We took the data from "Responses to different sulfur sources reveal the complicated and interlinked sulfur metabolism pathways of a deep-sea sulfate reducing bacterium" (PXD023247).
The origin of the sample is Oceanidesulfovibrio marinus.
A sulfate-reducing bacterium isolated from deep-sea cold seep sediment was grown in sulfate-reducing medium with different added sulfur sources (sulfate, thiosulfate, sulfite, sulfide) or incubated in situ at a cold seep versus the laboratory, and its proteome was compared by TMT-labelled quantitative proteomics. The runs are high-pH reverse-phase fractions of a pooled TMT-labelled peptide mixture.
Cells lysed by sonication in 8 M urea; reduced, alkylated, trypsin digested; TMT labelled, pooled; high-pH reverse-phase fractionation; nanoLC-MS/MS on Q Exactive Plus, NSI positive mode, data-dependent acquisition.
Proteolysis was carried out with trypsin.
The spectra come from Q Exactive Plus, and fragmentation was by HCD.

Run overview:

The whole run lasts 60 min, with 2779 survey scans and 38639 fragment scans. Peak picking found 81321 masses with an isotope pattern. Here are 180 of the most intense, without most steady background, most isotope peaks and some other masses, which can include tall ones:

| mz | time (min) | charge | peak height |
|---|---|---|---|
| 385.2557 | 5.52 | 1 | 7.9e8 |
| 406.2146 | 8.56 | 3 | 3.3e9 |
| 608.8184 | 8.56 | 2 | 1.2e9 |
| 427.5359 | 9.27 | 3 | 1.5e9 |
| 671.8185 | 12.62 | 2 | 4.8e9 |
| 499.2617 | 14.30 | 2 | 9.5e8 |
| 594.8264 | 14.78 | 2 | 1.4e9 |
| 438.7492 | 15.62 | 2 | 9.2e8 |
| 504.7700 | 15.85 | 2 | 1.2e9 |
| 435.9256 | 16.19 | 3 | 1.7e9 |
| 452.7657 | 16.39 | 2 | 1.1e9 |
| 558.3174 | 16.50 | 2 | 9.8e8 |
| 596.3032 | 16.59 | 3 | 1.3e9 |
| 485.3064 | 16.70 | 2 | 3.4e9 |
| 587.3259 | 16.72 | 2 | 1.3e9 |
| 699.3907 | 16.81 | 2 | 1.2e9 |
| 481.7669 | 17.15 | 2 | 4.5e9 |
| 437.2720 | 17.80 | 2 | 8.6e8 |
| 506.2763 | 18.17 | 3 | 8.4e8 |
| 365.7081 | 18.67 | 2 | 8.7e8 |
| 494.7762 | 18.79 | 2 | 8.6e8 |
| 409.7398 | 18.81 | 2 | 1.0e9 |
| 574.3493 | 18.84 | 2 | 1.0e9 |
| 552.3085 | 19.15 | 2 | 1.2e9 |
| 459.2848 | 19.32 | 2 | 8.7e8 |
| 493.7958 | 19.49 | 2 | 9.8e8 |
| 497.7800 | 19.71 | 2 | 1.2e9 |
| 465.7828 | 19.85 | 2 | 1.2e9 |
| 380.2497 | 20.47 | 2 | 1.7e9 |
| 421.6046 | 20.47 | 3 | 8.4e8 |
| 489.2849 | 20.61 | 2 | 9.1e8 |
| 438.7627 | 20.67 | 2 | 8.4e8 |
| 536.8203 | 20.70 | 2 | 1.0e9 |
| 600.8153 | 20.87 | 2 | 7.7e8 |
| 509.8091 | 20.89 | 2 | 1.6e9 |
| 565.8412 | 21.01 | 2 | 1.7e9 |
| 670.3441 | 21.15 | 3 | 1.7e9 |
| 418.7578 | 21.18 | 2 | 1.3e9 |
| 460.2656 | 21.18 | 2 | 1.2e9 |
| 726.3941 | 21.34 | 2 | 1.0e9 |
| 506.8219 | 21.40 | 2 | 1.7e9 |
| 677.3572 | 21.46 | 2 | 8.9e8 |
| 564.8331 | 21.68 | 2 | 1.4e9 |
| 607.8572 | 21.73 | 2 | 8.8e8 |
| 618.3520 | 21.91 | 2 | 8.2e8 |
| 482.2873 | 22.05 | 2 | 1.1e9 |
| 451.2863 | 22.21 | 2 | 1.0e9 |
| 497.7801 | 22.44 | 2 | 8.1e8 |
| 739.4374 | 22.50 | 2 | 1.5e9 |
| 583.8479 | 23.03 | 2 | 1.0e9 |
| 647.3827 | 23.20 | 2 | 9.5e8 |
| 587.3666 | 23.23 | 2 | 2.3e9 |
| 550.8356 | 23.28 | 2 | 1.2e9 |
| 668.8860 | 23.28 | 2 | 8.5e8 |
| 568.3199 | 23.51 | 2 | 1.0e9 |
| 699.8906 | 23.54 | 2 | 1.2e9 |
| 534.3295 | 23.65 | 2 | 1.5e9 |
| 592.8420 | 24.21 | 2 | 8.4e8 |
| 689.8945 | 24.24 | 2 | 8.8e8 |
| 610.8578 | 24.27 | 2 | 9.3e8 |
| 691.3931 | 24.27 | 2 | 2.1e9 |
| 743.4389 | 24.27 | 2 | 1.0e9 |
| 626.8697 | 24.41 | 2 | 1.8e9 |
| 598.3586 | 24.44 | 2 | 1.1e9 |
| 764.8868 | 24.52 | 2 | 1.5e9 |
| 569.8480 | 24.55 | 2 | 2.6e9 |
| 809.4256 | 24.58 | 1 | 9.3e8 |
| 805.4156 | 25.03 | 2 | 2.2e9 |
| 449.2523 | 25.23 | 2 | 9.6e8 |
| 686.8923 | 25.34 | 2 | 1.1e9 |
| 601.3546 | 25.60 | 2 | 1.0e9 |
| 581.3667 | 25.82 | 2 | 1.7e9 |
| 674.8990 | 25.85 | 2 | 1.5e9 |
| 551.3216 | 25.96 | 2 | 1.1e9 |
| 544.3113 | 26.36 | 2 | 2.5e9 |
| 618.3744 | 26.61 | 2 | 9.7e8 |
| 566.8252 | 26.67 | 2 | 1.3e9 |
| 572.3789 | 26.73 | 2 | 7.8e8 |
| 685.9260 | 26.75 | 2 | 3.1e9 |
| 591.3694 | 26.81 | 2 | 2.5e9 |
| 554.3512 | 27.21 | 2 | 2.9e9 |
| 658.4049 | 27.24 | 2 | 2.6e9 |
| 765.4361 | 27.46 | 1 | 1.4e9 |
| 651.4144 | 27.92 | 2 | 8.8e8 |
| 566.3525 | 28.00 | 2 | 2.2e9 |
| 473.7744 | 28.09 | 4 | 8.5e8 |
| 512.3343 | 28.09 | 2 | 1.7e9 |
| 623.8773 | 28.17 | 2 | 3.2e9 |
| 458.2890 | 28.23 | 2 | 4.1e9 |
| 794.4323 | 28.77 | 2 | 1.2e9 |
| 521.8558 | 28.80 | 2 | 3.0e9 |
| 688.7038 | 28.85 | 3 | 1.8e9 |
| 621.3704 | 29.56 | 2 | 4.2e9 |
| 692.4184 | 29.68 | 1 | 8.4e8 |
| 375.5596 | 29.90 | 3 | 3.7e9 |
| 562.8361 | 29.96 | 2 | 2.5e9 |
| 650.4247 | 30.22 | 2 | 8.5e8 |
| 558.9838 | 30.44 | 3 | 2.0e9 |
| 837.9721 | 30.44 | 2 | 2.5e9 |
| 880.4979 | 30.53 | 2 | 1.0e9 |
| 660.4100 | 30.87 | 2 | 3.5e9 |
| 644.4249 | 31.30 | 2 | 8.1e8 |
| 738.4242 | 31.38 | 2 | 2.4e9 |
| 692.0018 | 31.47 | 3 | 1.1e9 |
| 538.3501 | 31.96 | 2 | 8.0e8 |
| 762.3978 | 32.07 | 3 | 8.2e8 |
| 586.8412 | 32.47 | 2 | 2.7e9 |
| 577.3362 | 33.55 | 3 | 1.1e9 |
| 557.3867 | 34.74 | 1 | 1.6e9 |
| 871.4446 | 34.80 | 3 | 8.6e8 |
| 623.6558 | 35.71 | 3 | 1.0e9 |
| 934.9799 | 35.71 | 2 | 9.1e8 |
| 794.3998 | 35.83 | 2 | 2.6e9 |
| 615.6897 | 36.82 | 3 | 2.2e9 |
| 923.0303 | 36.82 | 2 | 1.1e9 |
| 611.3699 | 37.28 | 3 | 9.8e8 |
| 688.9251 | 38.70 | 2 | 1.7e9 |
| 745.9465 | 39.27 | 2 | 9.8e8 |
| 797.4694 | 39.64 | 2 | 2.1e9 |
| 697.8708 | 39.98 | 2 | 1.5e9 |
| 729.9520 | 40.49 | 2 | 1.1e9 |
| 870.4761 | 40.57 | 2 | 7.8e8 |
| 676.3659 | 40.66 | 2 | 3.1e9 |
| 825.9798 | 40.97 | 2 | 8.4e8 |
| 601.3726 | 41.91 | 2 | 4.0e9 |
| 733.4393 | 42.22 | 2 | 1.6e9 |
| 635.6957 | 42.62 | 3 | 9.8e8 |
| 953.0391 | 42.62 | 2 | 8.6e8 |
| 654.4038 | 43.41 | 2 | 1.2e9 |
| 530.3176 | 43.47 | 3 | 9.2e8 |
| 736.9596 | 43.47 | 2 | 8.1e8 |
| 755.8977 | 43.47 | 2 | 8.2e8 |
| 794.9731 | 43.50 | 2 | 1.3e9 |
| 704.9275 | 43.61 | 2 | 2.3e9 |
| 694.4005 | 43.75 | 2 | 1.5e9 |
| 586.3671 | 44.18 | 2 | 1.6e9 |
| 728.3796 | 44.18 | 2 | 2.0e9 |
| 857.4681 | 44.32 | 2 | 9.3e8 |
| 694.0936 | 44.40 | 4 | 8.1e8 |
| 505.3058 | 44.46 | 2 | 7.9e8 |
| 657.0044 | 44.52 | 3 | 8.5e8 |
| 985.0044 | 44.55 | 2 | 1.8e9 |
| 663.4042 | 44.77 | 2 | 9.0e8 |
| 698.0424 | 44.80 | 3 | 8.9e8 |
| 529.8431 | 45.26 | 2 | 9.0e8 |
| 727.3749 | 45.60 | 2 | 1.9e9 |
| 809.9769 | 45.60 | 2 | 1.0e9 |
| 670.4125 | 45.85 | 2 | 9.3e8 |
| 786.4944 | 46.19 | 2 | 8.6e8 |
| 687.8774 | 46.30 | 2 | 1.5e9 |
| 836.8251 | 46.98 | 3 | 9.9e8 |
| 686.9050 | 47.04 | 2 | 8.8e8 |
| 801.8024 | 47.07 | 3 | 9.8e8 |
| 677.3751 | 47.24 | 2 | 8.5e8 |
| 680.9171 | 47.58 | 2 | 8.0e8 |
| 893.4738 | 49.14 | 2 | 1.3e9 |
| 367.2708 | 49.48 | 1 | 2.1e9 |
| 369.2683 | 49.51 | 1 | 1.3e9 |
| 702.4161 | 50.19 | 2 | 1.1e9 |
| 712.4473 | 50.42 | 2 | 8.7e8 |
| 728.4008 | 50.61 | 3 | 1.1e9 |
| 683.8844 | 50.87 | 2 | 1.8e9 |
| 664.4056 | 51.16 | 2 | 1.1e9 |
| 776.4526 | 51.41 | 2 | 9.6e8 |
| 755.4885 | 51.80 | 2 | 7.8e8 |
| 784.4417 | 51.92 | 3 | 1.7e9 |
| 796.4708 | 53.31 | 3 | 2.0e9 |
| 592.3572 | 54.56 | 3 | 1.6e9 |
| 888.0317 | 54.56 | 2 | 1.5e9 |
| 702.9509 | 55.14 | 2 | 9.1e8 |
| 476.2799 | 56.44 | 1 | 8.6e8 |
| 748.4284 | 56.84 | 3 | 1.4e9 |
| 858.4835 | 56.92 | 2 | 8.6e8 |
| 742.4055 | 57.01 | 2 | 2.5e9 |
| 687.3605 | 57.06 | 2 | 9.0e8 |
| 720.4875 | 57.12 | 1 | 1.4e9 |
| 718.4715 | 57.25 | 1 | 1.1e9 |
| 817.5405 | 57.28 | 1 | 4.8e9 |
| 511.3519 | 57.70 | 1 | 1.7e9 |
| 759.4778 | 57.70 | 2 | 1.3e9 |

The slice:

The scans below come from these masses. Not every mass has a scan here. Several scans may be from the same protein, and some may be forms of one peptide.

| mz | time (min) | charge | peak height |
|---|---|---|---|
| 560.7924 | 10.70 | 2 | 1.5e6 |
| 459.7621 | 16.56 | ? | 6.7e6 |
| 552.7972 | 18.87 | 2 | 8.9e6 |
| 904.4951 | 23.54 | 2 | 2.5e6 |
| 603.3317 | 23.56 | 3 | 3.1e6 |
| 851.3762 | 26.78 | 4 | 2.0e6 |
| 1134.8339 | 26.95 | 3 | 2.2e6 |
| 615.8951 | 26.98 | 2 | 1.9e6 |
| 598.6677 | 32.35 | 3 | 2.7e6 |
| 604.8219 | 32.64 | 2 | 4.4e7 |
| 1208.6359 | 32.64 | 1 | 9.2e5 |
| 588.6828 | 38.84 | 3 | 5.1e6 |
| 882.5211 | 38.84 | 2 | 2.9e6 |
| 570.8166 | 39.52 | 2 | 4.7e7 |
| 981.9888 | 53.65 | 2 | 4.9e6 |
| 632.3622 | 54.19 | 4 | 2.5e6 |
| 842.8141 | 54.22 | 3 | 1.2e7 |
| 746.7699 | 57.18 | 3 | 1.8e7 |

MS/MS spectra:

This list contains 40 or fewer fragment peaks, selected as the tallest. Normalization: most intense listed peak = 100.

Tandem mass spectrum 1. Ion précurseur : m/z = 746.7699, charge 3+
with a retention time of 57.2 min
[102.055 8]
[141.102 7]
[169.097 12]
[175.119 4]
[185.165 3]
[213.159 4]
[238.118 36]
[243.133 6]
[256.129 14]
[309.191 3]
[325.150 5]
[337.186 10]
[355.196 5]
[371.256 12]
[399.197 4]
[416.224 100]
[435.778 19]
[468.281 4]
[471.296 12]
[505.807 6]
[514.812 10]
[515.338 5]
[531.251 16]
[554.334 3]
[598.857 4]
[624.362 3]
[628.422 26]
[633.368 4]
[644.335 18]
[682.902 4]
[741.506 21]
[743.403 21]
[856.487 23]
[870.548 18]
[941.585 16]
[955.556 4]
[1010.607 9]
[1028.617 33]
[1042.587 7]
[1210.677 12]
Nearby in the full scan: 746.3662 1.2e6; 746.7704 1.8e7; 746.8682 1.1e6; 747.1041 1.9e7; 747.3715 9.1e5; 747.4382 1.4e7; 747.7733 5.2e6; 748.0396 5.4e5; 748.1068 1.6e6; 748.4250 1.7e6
Rank 1: (tmt)-LATLLEASPASVLVLDPSGR
How sure: very strong
Source protein: precorrin-2 dehydrogenase (E8L03_04210, A0ABX6NC53)
Fragment matches:
- y4, 416.224
- internal ASP-H2O, 238.118
- b8, 1028.617
- b4, 628.422
- y8, 856.487
- b5, 741.506
- y7, 743.403
- y6, 644.335
- b6, 870.548
- b7, 941.585
- y5, 531.251
- internal ASP, 256.129
- internal PA, 169.097
- y12, 1210.677
- b8-H2O, 1010.607
- imm E, 102.055
- y10, 1042.587
- internal PA-CO, 141.102
- internal LE, 243.133
- internal PASV, 355.196
- b3, 515.338
- y9, 955.556
- y4-NH3, 399.197
- y1, 175.119
- internal PASVL, 468.281
- internal VL, 213.159
- internal VL-CO, 185.165

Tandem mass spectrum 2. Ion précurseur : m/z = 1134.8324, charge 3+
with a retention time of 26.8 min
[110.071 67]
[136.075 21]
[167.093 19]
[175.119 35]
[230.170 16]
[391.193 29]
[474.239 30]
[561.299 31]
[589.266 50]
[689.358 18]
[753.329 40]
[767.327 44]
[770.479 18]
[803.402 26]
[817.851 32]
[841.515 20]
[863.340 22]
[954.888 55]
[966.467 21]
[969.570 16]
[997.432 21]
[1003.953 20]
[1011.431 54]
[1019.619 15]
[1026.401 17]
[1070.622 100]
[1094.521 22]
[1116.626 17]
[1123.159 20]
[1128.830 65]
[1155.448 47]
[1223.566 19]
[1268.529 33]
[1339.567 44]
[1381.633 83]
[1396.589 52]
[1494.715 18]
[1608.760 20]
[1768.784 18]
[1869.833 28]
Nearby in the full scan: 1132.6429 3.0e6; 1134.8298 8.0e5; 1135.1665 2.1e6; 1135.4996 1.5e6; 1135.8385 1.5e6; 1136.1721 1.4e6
Rank 1: (tmt)-EN(deam)DC(cam)NYELAGHTC(cam)NIGTEQYNQGLSER
How sure: very strong
Source protein: OmpA-like domain-containing protein (DQK91_12675, A0A6P1ZG84)
Fragment matches:
- y12, 1381.633
- imm H, 110.071
- p-H2O^3, 1128.830
- b14^2, 954.888
- b15^2, 1011.431
- b10, 1396.589
- b3, 589.266
- b7, 1155.448
- b11^2, 767.327
- b9, 1339.567
- y1, 175.119
- b8, 1268.529
- b12^2, 817.851
- y5, 561.299
- b2, 474.239
- y3, 391.193
- y16, 1869.833
- y7, 803.402
- y9, 1094.521
- b5, 863.340
- y8, 966.467
- imm Y, 136.075
- y17^2, 1003.953
- y14, 1608.760
- y10, 1223.566
- y6, 689.358
- y13, 1494.715
- y15, 1768.784
- b6, 1026.401
- tag ion, 230.170

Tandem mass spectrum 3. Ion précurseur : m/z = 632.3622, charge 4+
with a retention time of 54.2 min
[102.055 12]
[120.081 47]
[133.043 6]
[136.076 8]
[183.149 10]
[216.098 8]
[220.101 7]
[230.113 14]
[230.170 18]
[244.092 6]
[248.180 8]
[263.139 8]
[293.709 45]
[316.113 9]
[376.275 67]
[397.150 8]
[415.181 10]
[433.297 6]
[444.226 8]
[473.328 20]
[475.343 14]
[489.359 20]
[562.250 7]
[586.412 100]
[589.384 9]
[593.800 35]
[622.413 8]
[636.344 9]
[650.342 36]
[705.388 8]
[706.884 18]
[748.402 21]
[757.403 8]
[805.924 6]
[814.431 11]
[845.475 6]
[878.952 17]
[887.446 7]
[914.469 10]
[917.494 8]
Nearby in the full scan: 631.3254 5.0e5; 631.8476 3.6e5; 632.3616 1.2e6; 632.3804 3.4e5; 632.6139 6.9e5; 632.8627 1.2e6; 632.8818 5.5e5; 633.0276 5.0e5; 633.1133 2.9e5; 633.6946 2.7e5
Rank 1: (tmt)-YLEDHLGEILTNEALPLK(tmt)
How sure: very strong
Source protein: HD domain-containing protein (DQK91_13795, A0A6P1ZFC5)
Fragment matches:
- y3, 586.412
- y1, 376.275
- y3^2, 293.709
- b9^2, 650.342
- b8^2, 593.800
- b11-H2O^2, 748.402
- y2, 489.359
- tag ion, 230.170
- b10^2, 706.884
- b13^2, 878.952
- imm E, 102.055
- b12^2, 814.431
- b14^2, 914.469
- internal TN, 216.098
- imm Y, 136.076
- b5^2, 444.226
- b11^2, 757.403
- b5, 887.446
- internal NE, 244.092

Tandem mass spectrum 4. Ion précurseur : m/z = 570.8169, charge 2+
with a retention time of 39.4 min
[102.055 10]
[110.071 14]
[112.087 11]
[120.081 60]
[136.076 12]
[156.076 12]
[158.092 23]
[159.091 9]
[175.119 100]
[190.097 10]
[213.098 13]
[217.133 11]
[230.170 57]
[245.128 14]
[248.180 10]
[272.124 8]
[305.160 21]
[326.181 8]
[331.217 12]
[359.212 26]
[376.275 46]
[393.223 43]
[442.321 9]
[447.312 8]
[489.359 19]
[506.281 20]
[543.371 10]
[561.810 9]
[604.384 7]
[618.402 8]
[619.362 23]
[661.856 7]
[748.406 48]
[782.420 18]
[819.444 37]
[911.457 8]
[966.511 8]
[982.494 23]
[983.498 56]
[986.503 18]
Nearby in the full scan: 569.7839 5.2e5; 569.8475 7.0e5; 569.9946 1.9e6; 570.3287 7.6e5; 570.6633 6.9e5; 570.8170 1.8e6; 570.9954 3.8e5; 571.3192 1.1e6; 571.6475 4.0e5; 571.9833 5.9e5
Rank 1: (tmt)-EFIEAFR
How sure: very strong
Source protein: Iron-regulated protein (E8L03_09465, A0ABX6NEU6)
Fragment matches:
- y1, 175.119
- imm F, 120.081
- tag ion, 230.170
- b4, 748.406
- y3, 393.223
- b5, 819.444
- b1, 359.212
- b3, 619.362
- y1-NH3, 158.092
- y2-NH3, 305.160
- b2, 506.281
- y6, 782.420
- a1, 331.217
- imm R-NH3, 112.087
- imm E, 102.055
- p-H2O^2, 561.810
- b6, 966.511

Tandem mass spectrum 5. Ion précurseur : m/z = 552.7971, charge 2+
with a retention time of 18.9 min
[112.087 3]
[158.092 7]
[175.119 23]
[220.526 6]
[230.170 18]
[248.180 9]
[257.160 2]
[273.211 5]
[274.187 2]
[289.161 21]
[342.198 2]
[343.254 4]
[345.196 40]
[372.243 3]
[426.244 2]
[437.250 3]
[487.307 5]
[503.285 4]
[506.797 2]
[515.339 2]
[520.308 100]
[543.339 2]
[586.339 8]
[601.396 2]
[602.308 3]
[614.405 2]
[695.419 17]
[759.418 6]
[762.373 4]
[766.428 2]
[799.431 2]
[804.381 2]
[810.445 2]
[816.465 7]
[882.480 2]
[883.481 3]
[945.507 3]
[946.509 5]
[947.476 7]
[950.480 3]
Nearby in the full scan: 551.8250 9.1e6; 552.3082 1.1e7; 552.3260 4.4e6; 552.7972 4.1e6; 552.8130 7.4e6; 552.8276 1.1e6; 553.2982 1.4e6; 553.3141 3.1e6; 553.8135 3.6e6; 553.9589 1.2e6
Rank 1: (tmt)-AAMPAQMR
How sure: strong
Source protein: Iron-regulated protein (E8L03_09465, A0ABX6NEU6)
Fragment matches:
- y1, 175.119
- tag ion, 230.170
- y1-NH3, 158.092
- a1, 273.211
- b3, 503.285
- imm R-NH3, 112.087
- b2, 372.243
- y5, 602.308
- b6, 799.431
- y7, 804.381
Probable co-eluting peptide: (tmt)-LTAVSDGGR/2 at m/z 552.82, with y3 289.161, b3 515.339, b4 614.405, y8 762.373, b6 816.465

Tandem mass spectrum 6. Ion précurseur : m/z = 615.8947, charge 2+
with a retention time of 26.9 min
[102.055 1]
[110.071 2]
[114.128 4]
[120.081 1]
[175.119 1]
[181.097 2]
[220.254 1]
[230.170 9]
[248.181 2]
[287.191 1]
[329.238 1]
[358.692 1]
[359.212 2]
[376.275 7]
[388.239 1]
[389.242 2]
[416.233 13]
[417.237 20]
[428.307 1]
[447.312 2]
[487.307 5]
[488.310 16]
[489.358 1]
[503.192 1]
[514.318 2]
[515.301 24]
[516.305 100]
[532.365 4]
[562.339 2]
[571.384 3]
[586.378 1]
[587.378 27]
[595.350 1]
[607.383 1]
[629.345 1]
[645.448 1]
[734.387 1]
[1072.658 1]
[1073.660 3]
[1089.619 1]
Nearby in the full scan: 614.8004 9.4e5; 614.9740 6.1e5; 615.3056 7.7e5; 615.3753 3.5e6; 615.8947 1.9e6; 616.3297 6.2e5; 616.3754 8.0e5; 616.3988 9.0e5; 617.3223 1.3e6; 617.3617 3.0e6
Rank 1: (tmt)-EAAQIIK(tmt)
How sure: moderate
Source protein: OmpA-like domain-containing protein (DQK91_12675, A0A6P1ZG84), if the peptide is right
Fragment matches:
- tag ion, 230.170
- y1, 376.275
- b1, 359.212
- y2, 489.358
- b4, 629.345
- imm E, 102.055
- p-NH3^2, 607.383

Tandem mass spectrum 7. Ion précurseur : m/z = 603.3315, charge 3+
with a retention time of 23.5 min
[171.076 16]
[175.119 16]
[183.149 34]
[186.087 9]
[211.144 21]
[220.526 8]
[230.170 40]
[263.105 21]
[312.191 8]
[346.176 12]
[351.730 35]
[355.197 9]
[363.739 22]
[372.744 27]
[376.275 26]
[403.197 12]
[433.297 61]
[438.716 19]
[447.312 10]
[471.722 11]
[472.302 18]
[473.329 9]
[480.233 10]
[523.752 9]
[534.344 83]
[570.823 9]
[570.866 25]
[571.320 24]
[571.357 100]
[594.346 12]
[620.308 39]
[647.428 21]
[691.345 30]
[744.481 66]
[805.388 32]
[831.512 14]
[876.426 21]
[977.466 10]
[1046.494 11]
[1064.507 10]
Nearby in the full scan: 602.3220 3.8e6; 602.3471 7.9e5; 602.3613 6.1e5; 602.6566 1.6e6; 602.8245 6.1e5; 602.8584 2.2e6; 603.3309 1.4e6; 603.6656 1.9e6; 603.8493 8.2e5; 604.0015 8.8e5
Rank 1: (tmt)-TSSDANATSPLTGK(tmt)
How sure: very strong
Source protein: HD domain-containing protein (DQK91_13795, A0A6P1ZFC5)
Fragment matches:
- y3, 534.344
- y5, 744.481
- y2, 433.297
- tag ion, 230.170
- b4, 620.308
- internal PL-CO, 183.149
- b6, 805.388
- b5, 691.345
- y5^2, 372.744
- y1, 376.275
- y5-H2O^2, 363.739
- b7, 876.426
- y4, 647.428
- internal PL, 211.144
- y6, 831.512
- b9-H2O, 1046.494
- b9, 1064.507
- b8, 977.466
- internal AN, 186.087
- internal PLT, 312.191

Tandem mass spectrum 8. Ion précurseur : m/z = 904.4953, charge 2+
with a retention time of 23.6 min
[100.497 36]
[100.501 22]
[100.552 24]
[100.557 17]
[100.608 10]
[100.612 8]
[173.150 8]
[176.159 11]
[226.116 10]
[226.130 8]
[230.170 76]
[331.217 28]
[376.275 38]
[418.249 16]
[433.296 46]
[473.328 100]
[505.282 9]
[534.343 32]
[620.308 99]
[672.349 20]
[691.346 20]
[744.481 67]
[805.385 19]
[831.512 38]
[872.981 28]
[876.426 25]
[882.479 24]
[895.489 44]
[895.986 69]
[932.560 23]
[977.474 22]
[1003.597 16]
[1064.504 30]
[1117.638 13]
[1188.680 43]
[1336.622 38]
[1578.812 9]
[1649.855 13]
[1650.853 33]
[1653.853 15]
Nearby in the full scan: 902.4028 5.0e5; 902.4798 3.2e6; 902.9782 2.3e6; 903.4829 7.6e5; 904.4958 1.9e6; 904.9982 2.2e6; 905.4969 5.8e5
The same neutral mass as scan 7, in a different charge state and at about the same time. Shared peaks include scan 7's b7, b8, b9, y1, y2, y3, y5 and y6.
Rank 1: (tmt)-TSSDANATSPLTGK(tmt)
How sure: very strong
Source protein: HD domain-containing protein (DQK91_13795, A0A6P1ZFC5)
Fragment matches:
- b4, 620.308
- tag ion, 230.170
- p-NH3^2, 895.986
- y5, 744.481
- y2, 433.296
- p-H2O^2, 895.489
- y10, 1188.680
- y1, 376.275
- y6, 831.512
- y3, 534.343
- b9, 1064.504
- b1, 331.217
- b7, 876.426
- y7, 932.560
- b8, 977.474
- b5, 691.346
- b6, 805.385
- y8, 1003.597
- b2, 418.249
- y9, 1117.638
- b3, 505.282

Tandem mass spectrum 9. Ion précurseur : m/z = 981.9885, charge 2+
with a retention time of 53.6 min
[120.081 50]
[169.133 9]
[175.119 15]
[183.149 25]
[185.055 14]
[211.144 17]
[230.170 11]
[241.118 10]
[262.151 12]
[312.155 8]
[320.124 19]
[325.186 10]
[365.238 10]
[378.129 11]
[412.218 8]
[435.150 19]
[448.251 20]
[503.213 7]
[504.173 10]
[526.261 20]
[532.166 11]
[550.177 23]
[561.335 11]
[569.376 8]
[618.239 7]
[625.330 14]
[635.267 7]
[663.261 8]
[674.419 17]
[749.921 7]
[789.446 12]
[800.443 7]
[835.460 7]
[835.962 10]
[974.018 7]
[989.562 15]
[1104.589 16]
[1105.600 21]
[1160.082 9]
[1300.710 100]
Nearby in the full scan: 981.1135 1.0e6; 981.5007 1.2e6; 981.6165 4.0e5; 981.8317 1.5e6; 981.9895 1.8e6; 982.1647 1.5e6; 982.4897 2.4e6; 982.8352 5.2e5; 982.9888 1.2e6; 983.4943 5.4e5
Rank 1: DGFDDLPVDTVDIISVSR
How sure: very strong
Source protein: Peptidyl-prolyl cis-trans isomerase (DQK91_15620, A0A6P1ZEP9)
Fragment matches:
- y12, 1300.710
- imm F, 120.081
- internal LP-CO, 183.149
- b5, 550.177
- y10 13C, 1105.600
- y4, 448.251
- b4, 435.150
- b3, 320.124
- internal LP, 211.144
- y6, 674.419
- y10, 1104.589
- y1, 175.119
- y9, 989.562
- y2, 262.151
- y7, 789.446
- internal FDD, 378.129
- y5, 561.335
- b5-H2O, 532.166
- internal PVD, 312.155
- b6, 663.261
- a6, 635.267

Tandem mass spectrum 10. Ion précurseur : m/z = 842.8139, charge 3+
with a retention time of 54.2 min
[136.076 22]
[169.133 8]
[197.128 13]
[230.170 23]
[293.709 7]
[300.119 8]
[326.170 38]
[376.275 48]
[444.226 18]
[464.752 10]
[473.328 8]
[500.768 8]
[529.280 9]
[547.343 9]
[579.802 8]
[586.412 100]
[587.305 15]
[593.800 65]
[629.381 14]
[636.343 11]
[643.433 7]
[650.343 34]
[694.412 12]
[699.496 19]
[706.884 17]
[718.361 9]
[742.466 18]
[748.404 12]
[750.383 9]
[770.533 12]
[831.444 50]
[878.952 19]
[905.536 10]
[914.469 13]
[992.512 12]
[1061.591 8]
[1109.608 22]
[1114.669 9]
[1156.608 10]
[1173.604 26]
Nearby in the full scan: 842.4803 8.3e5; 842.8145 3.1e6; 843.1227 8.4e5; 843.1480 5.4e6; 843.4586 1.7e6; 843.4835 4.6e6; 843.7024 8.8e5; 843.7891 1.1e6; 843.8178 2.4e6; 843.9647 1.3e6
The same neutral mass as scan 3, in a different charge state and at about the same time. Shared peaks include that scan's b8^2, b9^2, b10^2, b13^2, b14^2, y1, y3 and y3^2.
Rank 1: (tmt)-YLEDHLGEILTNEALPLK(tmt)
How sure: very strong
Source protein: HD domain-containing protein (DQK91_13795, A0A6P1ZFC5)
Fragment matches:
- y3, 586.412
- b8^2, 593.800
- y1, 376.275
- b9^2, 650.343
- tag ion, 230.170
- imm Y, 136.076
- y4, 699.496
- b13^2, 878.952
- b5^2, 444.226
- b10^2, 706.884
- b14^2, 914.469
- b11-H2O^2, 748.404
- y5, 770.533
- b7^2, 529.280
- b4, 750.383
- y8, 1114.669
- b6^2, 500.768
- y3^2, 293.709

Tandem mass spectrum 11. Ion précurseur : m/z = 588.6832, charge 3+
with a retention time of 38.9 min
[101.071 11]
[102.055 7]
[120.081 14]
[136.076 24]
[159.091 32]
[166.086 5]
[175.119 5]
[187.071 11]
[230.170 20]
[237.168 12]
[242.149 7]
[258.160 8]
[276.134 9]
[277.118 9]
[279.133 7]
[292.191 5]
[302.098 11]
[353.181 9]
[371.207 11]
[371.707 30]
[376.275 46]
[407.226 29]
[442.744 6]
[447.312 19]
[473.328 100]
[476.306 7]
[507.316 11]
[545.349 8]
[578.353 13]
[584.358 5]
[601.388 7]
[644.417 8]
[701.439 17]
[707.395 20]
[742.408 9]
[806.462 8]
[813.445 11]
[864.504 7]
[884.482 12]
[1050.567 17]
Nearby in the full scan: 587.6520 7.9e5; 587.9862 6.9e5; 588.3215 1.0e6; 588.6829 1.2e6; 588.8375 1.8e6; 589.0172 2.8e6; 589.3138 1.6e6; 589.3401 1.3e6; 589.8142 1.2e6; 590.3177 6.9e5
Rank 1: (tmt)-LTTVGYGELQPK(tmt)
How sure: very strong
Source protein: OmpA-like domain-containing protein (DQK91_12675, A0A6P1ZG84)
Fragment matches:
- y2, 473.328
- y1, 376.275
- imm Y, 136.076
- tag ion, 230.170
- b8, 1050.567
- b5, 701.439
- y2^2, 237.168
- internal GE, 187.071
- imm Q, 101.071
- b4, 644.417
- b3, 545.349
- b6, 864.504
- internal LQ, 242.149
- imm E, 102.055
- y3, 601.388
- y3-NH3, 584.358

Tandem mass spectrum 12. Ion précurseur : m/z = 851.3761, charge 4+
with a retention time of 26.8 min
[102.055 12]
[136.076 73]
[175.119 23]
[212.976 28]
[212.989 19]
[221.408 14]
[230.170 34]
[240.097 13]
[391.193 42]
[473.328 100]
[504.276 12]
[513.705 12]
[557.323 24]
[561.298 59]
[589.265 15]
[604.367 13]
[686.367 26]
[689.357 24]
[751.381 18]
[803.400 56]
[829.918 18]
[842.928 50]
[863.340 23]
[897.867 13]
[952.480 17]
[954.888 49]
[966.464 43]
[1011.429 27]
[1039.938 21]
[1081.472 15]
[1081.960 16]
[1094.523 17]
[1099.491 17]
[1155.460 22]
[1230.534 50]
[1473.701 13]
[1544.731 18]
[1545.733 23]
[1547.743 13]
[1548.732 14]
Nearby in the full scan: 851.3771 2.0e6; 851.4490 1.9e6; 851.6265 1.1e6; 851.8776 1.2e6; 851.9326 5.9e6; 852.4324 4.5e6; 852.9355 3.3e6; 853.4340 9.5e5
Same neutral mass as scan 2, in a different charge state and at about the same time. Shared peaks include scan 2's b15^2, y1, y3, y5, y6, y7, y8 and y9.
Rank 1: (tmt)-EN(deam)DC(cam)NYELAGHTC(cam)NIGTEQYNQGLSER
How sure: strong
Source protein: OmpA-like domain-containing protein (DQK91_12675, A0A6P1ZG84)
Fragment matches:
- imm Y, 136.076
- y5, 561.298
- y7, 803.400
- b14^2, 954.888
- y8, 966.464
- y3, 391.193
- tag ion, 230.170
- b15^2, 1011.429
- y6, 689.357
- b5, 863.340
- y1, 175.119
- b16^2, 1039.938
- y9, 1094.523
- b17-NH3^2, 1081.960
- b3, 589.265
- b13^2, 897.867
- imm E, 102.055
- y4, 504.276

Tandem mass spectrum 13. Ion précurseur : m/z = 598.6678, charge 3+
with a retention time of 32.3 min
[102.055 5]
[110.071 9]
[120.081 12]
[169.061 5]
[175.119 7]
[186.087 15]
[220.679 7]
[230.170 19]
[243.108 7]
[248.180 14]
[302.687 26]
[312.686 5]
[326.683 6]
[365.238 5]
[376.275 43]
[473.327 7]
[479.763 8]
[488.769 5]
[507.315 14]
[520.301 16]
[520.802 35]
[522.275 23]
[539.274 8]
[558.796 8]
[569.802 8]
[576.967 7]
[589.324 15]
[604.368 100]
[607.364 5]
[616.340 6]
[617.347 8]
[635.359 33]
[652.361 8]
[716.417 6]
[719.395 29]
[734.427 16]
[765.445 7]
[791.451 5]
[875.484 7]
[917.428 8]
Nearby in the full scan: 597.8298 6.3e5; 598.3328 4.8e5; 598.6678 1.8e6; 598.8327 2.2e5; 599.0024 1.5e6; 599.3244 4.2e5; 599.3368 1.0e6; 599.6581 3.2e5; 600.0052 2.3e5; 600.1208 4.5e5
Rank 1: (tmt)-EYLVGQGVDPMK(tmt)
How sure: very strong
Source protein: OmpA-like domain-containing protein (DQK91_12675, A0A6P1ZG84)
Fragment matches:
- y3, 604.368
- y1, 376.275
- b3, 635.359
- y4, 719.395
- y3^2, 302.687
- b2, 522.275
- tag ion, 230.170
- b4, 734.427
- internal GQ, 186.087
- y2, 507.315
- b3-H2O, 617.347
- y6, 875.484
- internal GQG, 243.108
- b4-H2O, 716.417
- imm E, 102.055
- b5, 791.451
- a3, 607.364

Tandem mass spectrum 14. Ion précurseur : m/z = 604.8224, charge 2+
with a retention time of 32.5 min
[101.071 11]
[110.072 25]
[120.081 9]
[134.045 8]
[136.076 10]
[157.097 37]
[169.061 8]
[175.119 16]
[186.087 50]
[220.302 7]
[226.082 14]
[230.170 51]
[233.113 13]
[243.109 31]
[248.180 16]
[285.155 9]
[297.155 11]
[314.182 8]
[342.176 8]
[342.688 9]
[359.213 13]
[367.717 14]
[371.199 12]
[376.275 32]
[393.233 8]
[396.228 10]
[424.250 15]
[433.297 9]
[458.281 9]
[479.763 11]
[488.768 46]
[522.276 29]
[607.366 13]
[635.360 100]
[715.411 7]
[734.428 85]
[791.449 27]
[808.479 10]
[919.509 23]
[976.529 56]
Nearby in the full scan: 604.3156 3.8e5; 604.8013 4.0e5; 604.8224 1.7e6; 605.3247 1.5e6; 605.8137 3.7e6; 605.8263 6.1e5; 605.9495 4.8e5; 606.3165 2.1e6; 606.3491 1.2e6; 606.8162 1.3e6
Relative to scan 13, this peptide measures about 585.35 Da lighter. The peaks in common include that scan's b2, b3, b4 and b5. Shifted by that mass: scan 13's y4 to 134.045 (y1 here).
Rank 1: (tmt)-EYLVGQGVD
How sure: very strong
Source protein: OmpA-like domain-containing protein (DQK91_12675, A0A6P1ZG84)
Fragment matches:
- b3, 635.360
- b4, 734.428
- b7, 976.529
- tag ion, 230.170
- internal GQ, 186.087
- internal VG, 157.097
- internal GQG, 243.109
- b2, 522.276
- b5, 791.449
- b6, 919.509
- a3, 607.366
- y2, 233.113
- b1, 359.213
- imm Q, 101.071
- imm Y, 136.076
- internal VGQ, 285.155
- internal VGQG, 342.176
- y1, 134.045

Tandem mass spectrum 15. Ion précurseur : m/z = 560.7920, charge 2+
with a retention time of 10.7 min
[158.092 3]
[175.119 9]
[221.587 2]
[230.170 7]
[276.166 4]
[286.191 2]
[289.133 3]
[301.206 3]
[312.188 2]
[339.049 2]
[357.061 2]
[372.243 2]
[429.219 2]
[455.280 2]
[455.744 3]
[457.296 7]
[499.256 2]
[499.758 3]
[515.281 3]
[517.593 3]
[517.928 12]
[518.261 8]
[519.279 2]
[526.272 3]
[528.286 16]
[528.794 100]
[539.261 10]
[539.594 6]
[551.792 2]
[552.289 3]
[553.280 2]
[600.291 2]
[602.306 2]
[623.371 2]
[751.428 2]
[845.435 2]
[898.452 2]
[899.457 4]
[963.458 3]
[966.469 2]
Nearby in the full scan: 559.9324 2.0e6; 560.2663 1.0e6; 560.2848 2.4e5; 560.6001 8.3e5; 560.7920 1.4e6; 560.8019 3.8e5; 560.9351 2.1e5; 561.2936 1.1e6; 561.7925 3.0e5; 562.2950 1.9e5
Against scan 5, the neutral mass is about 15.99 Da heavier. The peaks in common include that scan's b2, y1 and y5. Moved by the same mass: scan 5's b3 to 519.279.
Rank 1: (tmt)-AAM(ox)PAQMR
How sure: strong
Source protein: Iron-regulated protein (E8L03_09465, A0ABX6NEU6)
Fragment matches:
- p-CH4SO^2, 528.794
- y1, 175.119
- tag ion, 230.170
- y1-NH3, 158.092
- b1, 301.206
- y2-NH3, 289.133
- p-H2O^2 13C, 552.289
- b6-CH4SO, 751.428
- y5, 602.306
- b3-CH4SO, 455.280
- b2, 372.243
- p-H2O^2, 551.792
- b3, 519.279
- b5-CH4SO, 623.371

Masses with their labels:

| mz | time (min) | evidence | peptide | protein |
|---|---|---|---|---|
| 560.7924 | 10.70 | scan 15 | (tmt)-AAM(ox)PAQMR | Iron-regulated protein (A0ABX6NEU6) |
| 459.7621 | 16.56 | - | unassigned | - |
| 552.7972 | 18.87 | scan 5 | (tmt)-AAMPAQMR | Iron-regulated protein (A0ABX6NEU6) |
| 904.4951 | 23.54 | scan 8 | (tmt)-TSSDANATSPLTGK(tmt) | HD domain-containing protein (A0A6P1ZFC5) |
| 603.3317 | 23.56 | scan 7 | (tmt)-TSSDANATSPLTGK(tmt) | HD domain-containing protein (A0A6P1ZFC5) |
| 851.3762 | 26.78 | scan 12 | (tmt)-EN(deam)DC(cam)NYELAGHTC(cam)NIGTEQYNQGLSER | OmpA-like domain-containing protein (A0A6P1ZG84) |
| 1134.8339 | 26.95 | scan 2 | (tmt)-EN(deam)DC(cam)NYELAGHTC(cam)NIGTEQYNQGLSER | OmpA-like domain-containing protein (A0A6P1ZG84) |
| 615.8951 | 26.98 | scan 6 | (tmt)-EAAQIIK(tmt) (uncertain) | OmpA-like domain-containing protein (A0A6P1ZG84), if the peptide is right |
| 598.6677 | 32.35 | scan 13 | (tmt)-EYLVGQGVDPMK(tmt) | OmpA-like domain-containing protein (A0A6P1ZG84) |
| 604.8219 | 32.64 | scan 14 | (tmt)-EYLVGQGVD | OmpA-like domain-containing protein (A0A6P1ZG84) |
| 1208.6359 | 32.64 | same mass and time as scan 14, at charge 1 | (tmt)-EYLVGQGVD | OmpA-like domain-containing protein (A0A6P1ZG84) |
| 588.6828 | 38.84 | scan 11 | (tmt)-LTTVGYGELQPK(tmt) | OmpA-like domain-containing protein (A0A6P1ZG84) |
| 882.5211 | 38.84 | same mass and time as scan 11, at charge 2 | (tmt)-LTTVGYGELQPK(tmt) | OmpA-like domain-containing protein (A0A6P1ZG84) |
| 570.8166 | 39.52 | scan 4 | (tmt)-EFIEAFR | Iron-regulated protein (A0ABX6NEU6) |
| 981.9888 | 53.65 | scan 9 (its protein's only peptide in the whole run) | DGFDDLPVDTVDIISVSR | Peptidyl-prolyl cis-trans isomerase (A0A6P1ZEP9) (rests on one peptide) |
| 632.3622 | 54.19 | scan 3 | (tmt)-YLEDHLGEILTNEALPLK(tmt) | HD domain-containing protein (A0A6P1ZFC5) |
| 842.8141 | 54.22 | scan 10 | (tmt)-YLEDHLGEILTNEALPLK(tmt) | HD domain-containing protein (A0A6P1ZFC5) |
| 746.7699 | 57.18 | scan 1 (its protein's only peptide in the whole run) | (tmt)-LATLLEASPASVLVLDPSGR | precorrin-2 dehydrogenase (A0ABX6NC53) (rests on one peptide) |

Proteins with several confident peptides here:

- Scans 2, 11, 12, 13 and 14: 4 peptides of OmpA-like domain-containing protein (DQK91_12675, A0A6P1ZG84). These scans cover residues 263-289 and 296-319 of its 340 residues. Scan 6 may belong here too.
- Scans 3, 7, 8 and 10: 2 peptides of HD domain-containing protein (DQK91_13795, A0A6P1ZFC5). These scans cover residues 2-15 and 82-99 of its 330 residues.
- Scans 4, 5 and 15: 2 peptides of Iron-regulated protein (E8L03_09465, A0ABX6NEU6). These scans cover residues 113-119 and 243-250 of its 286 residues.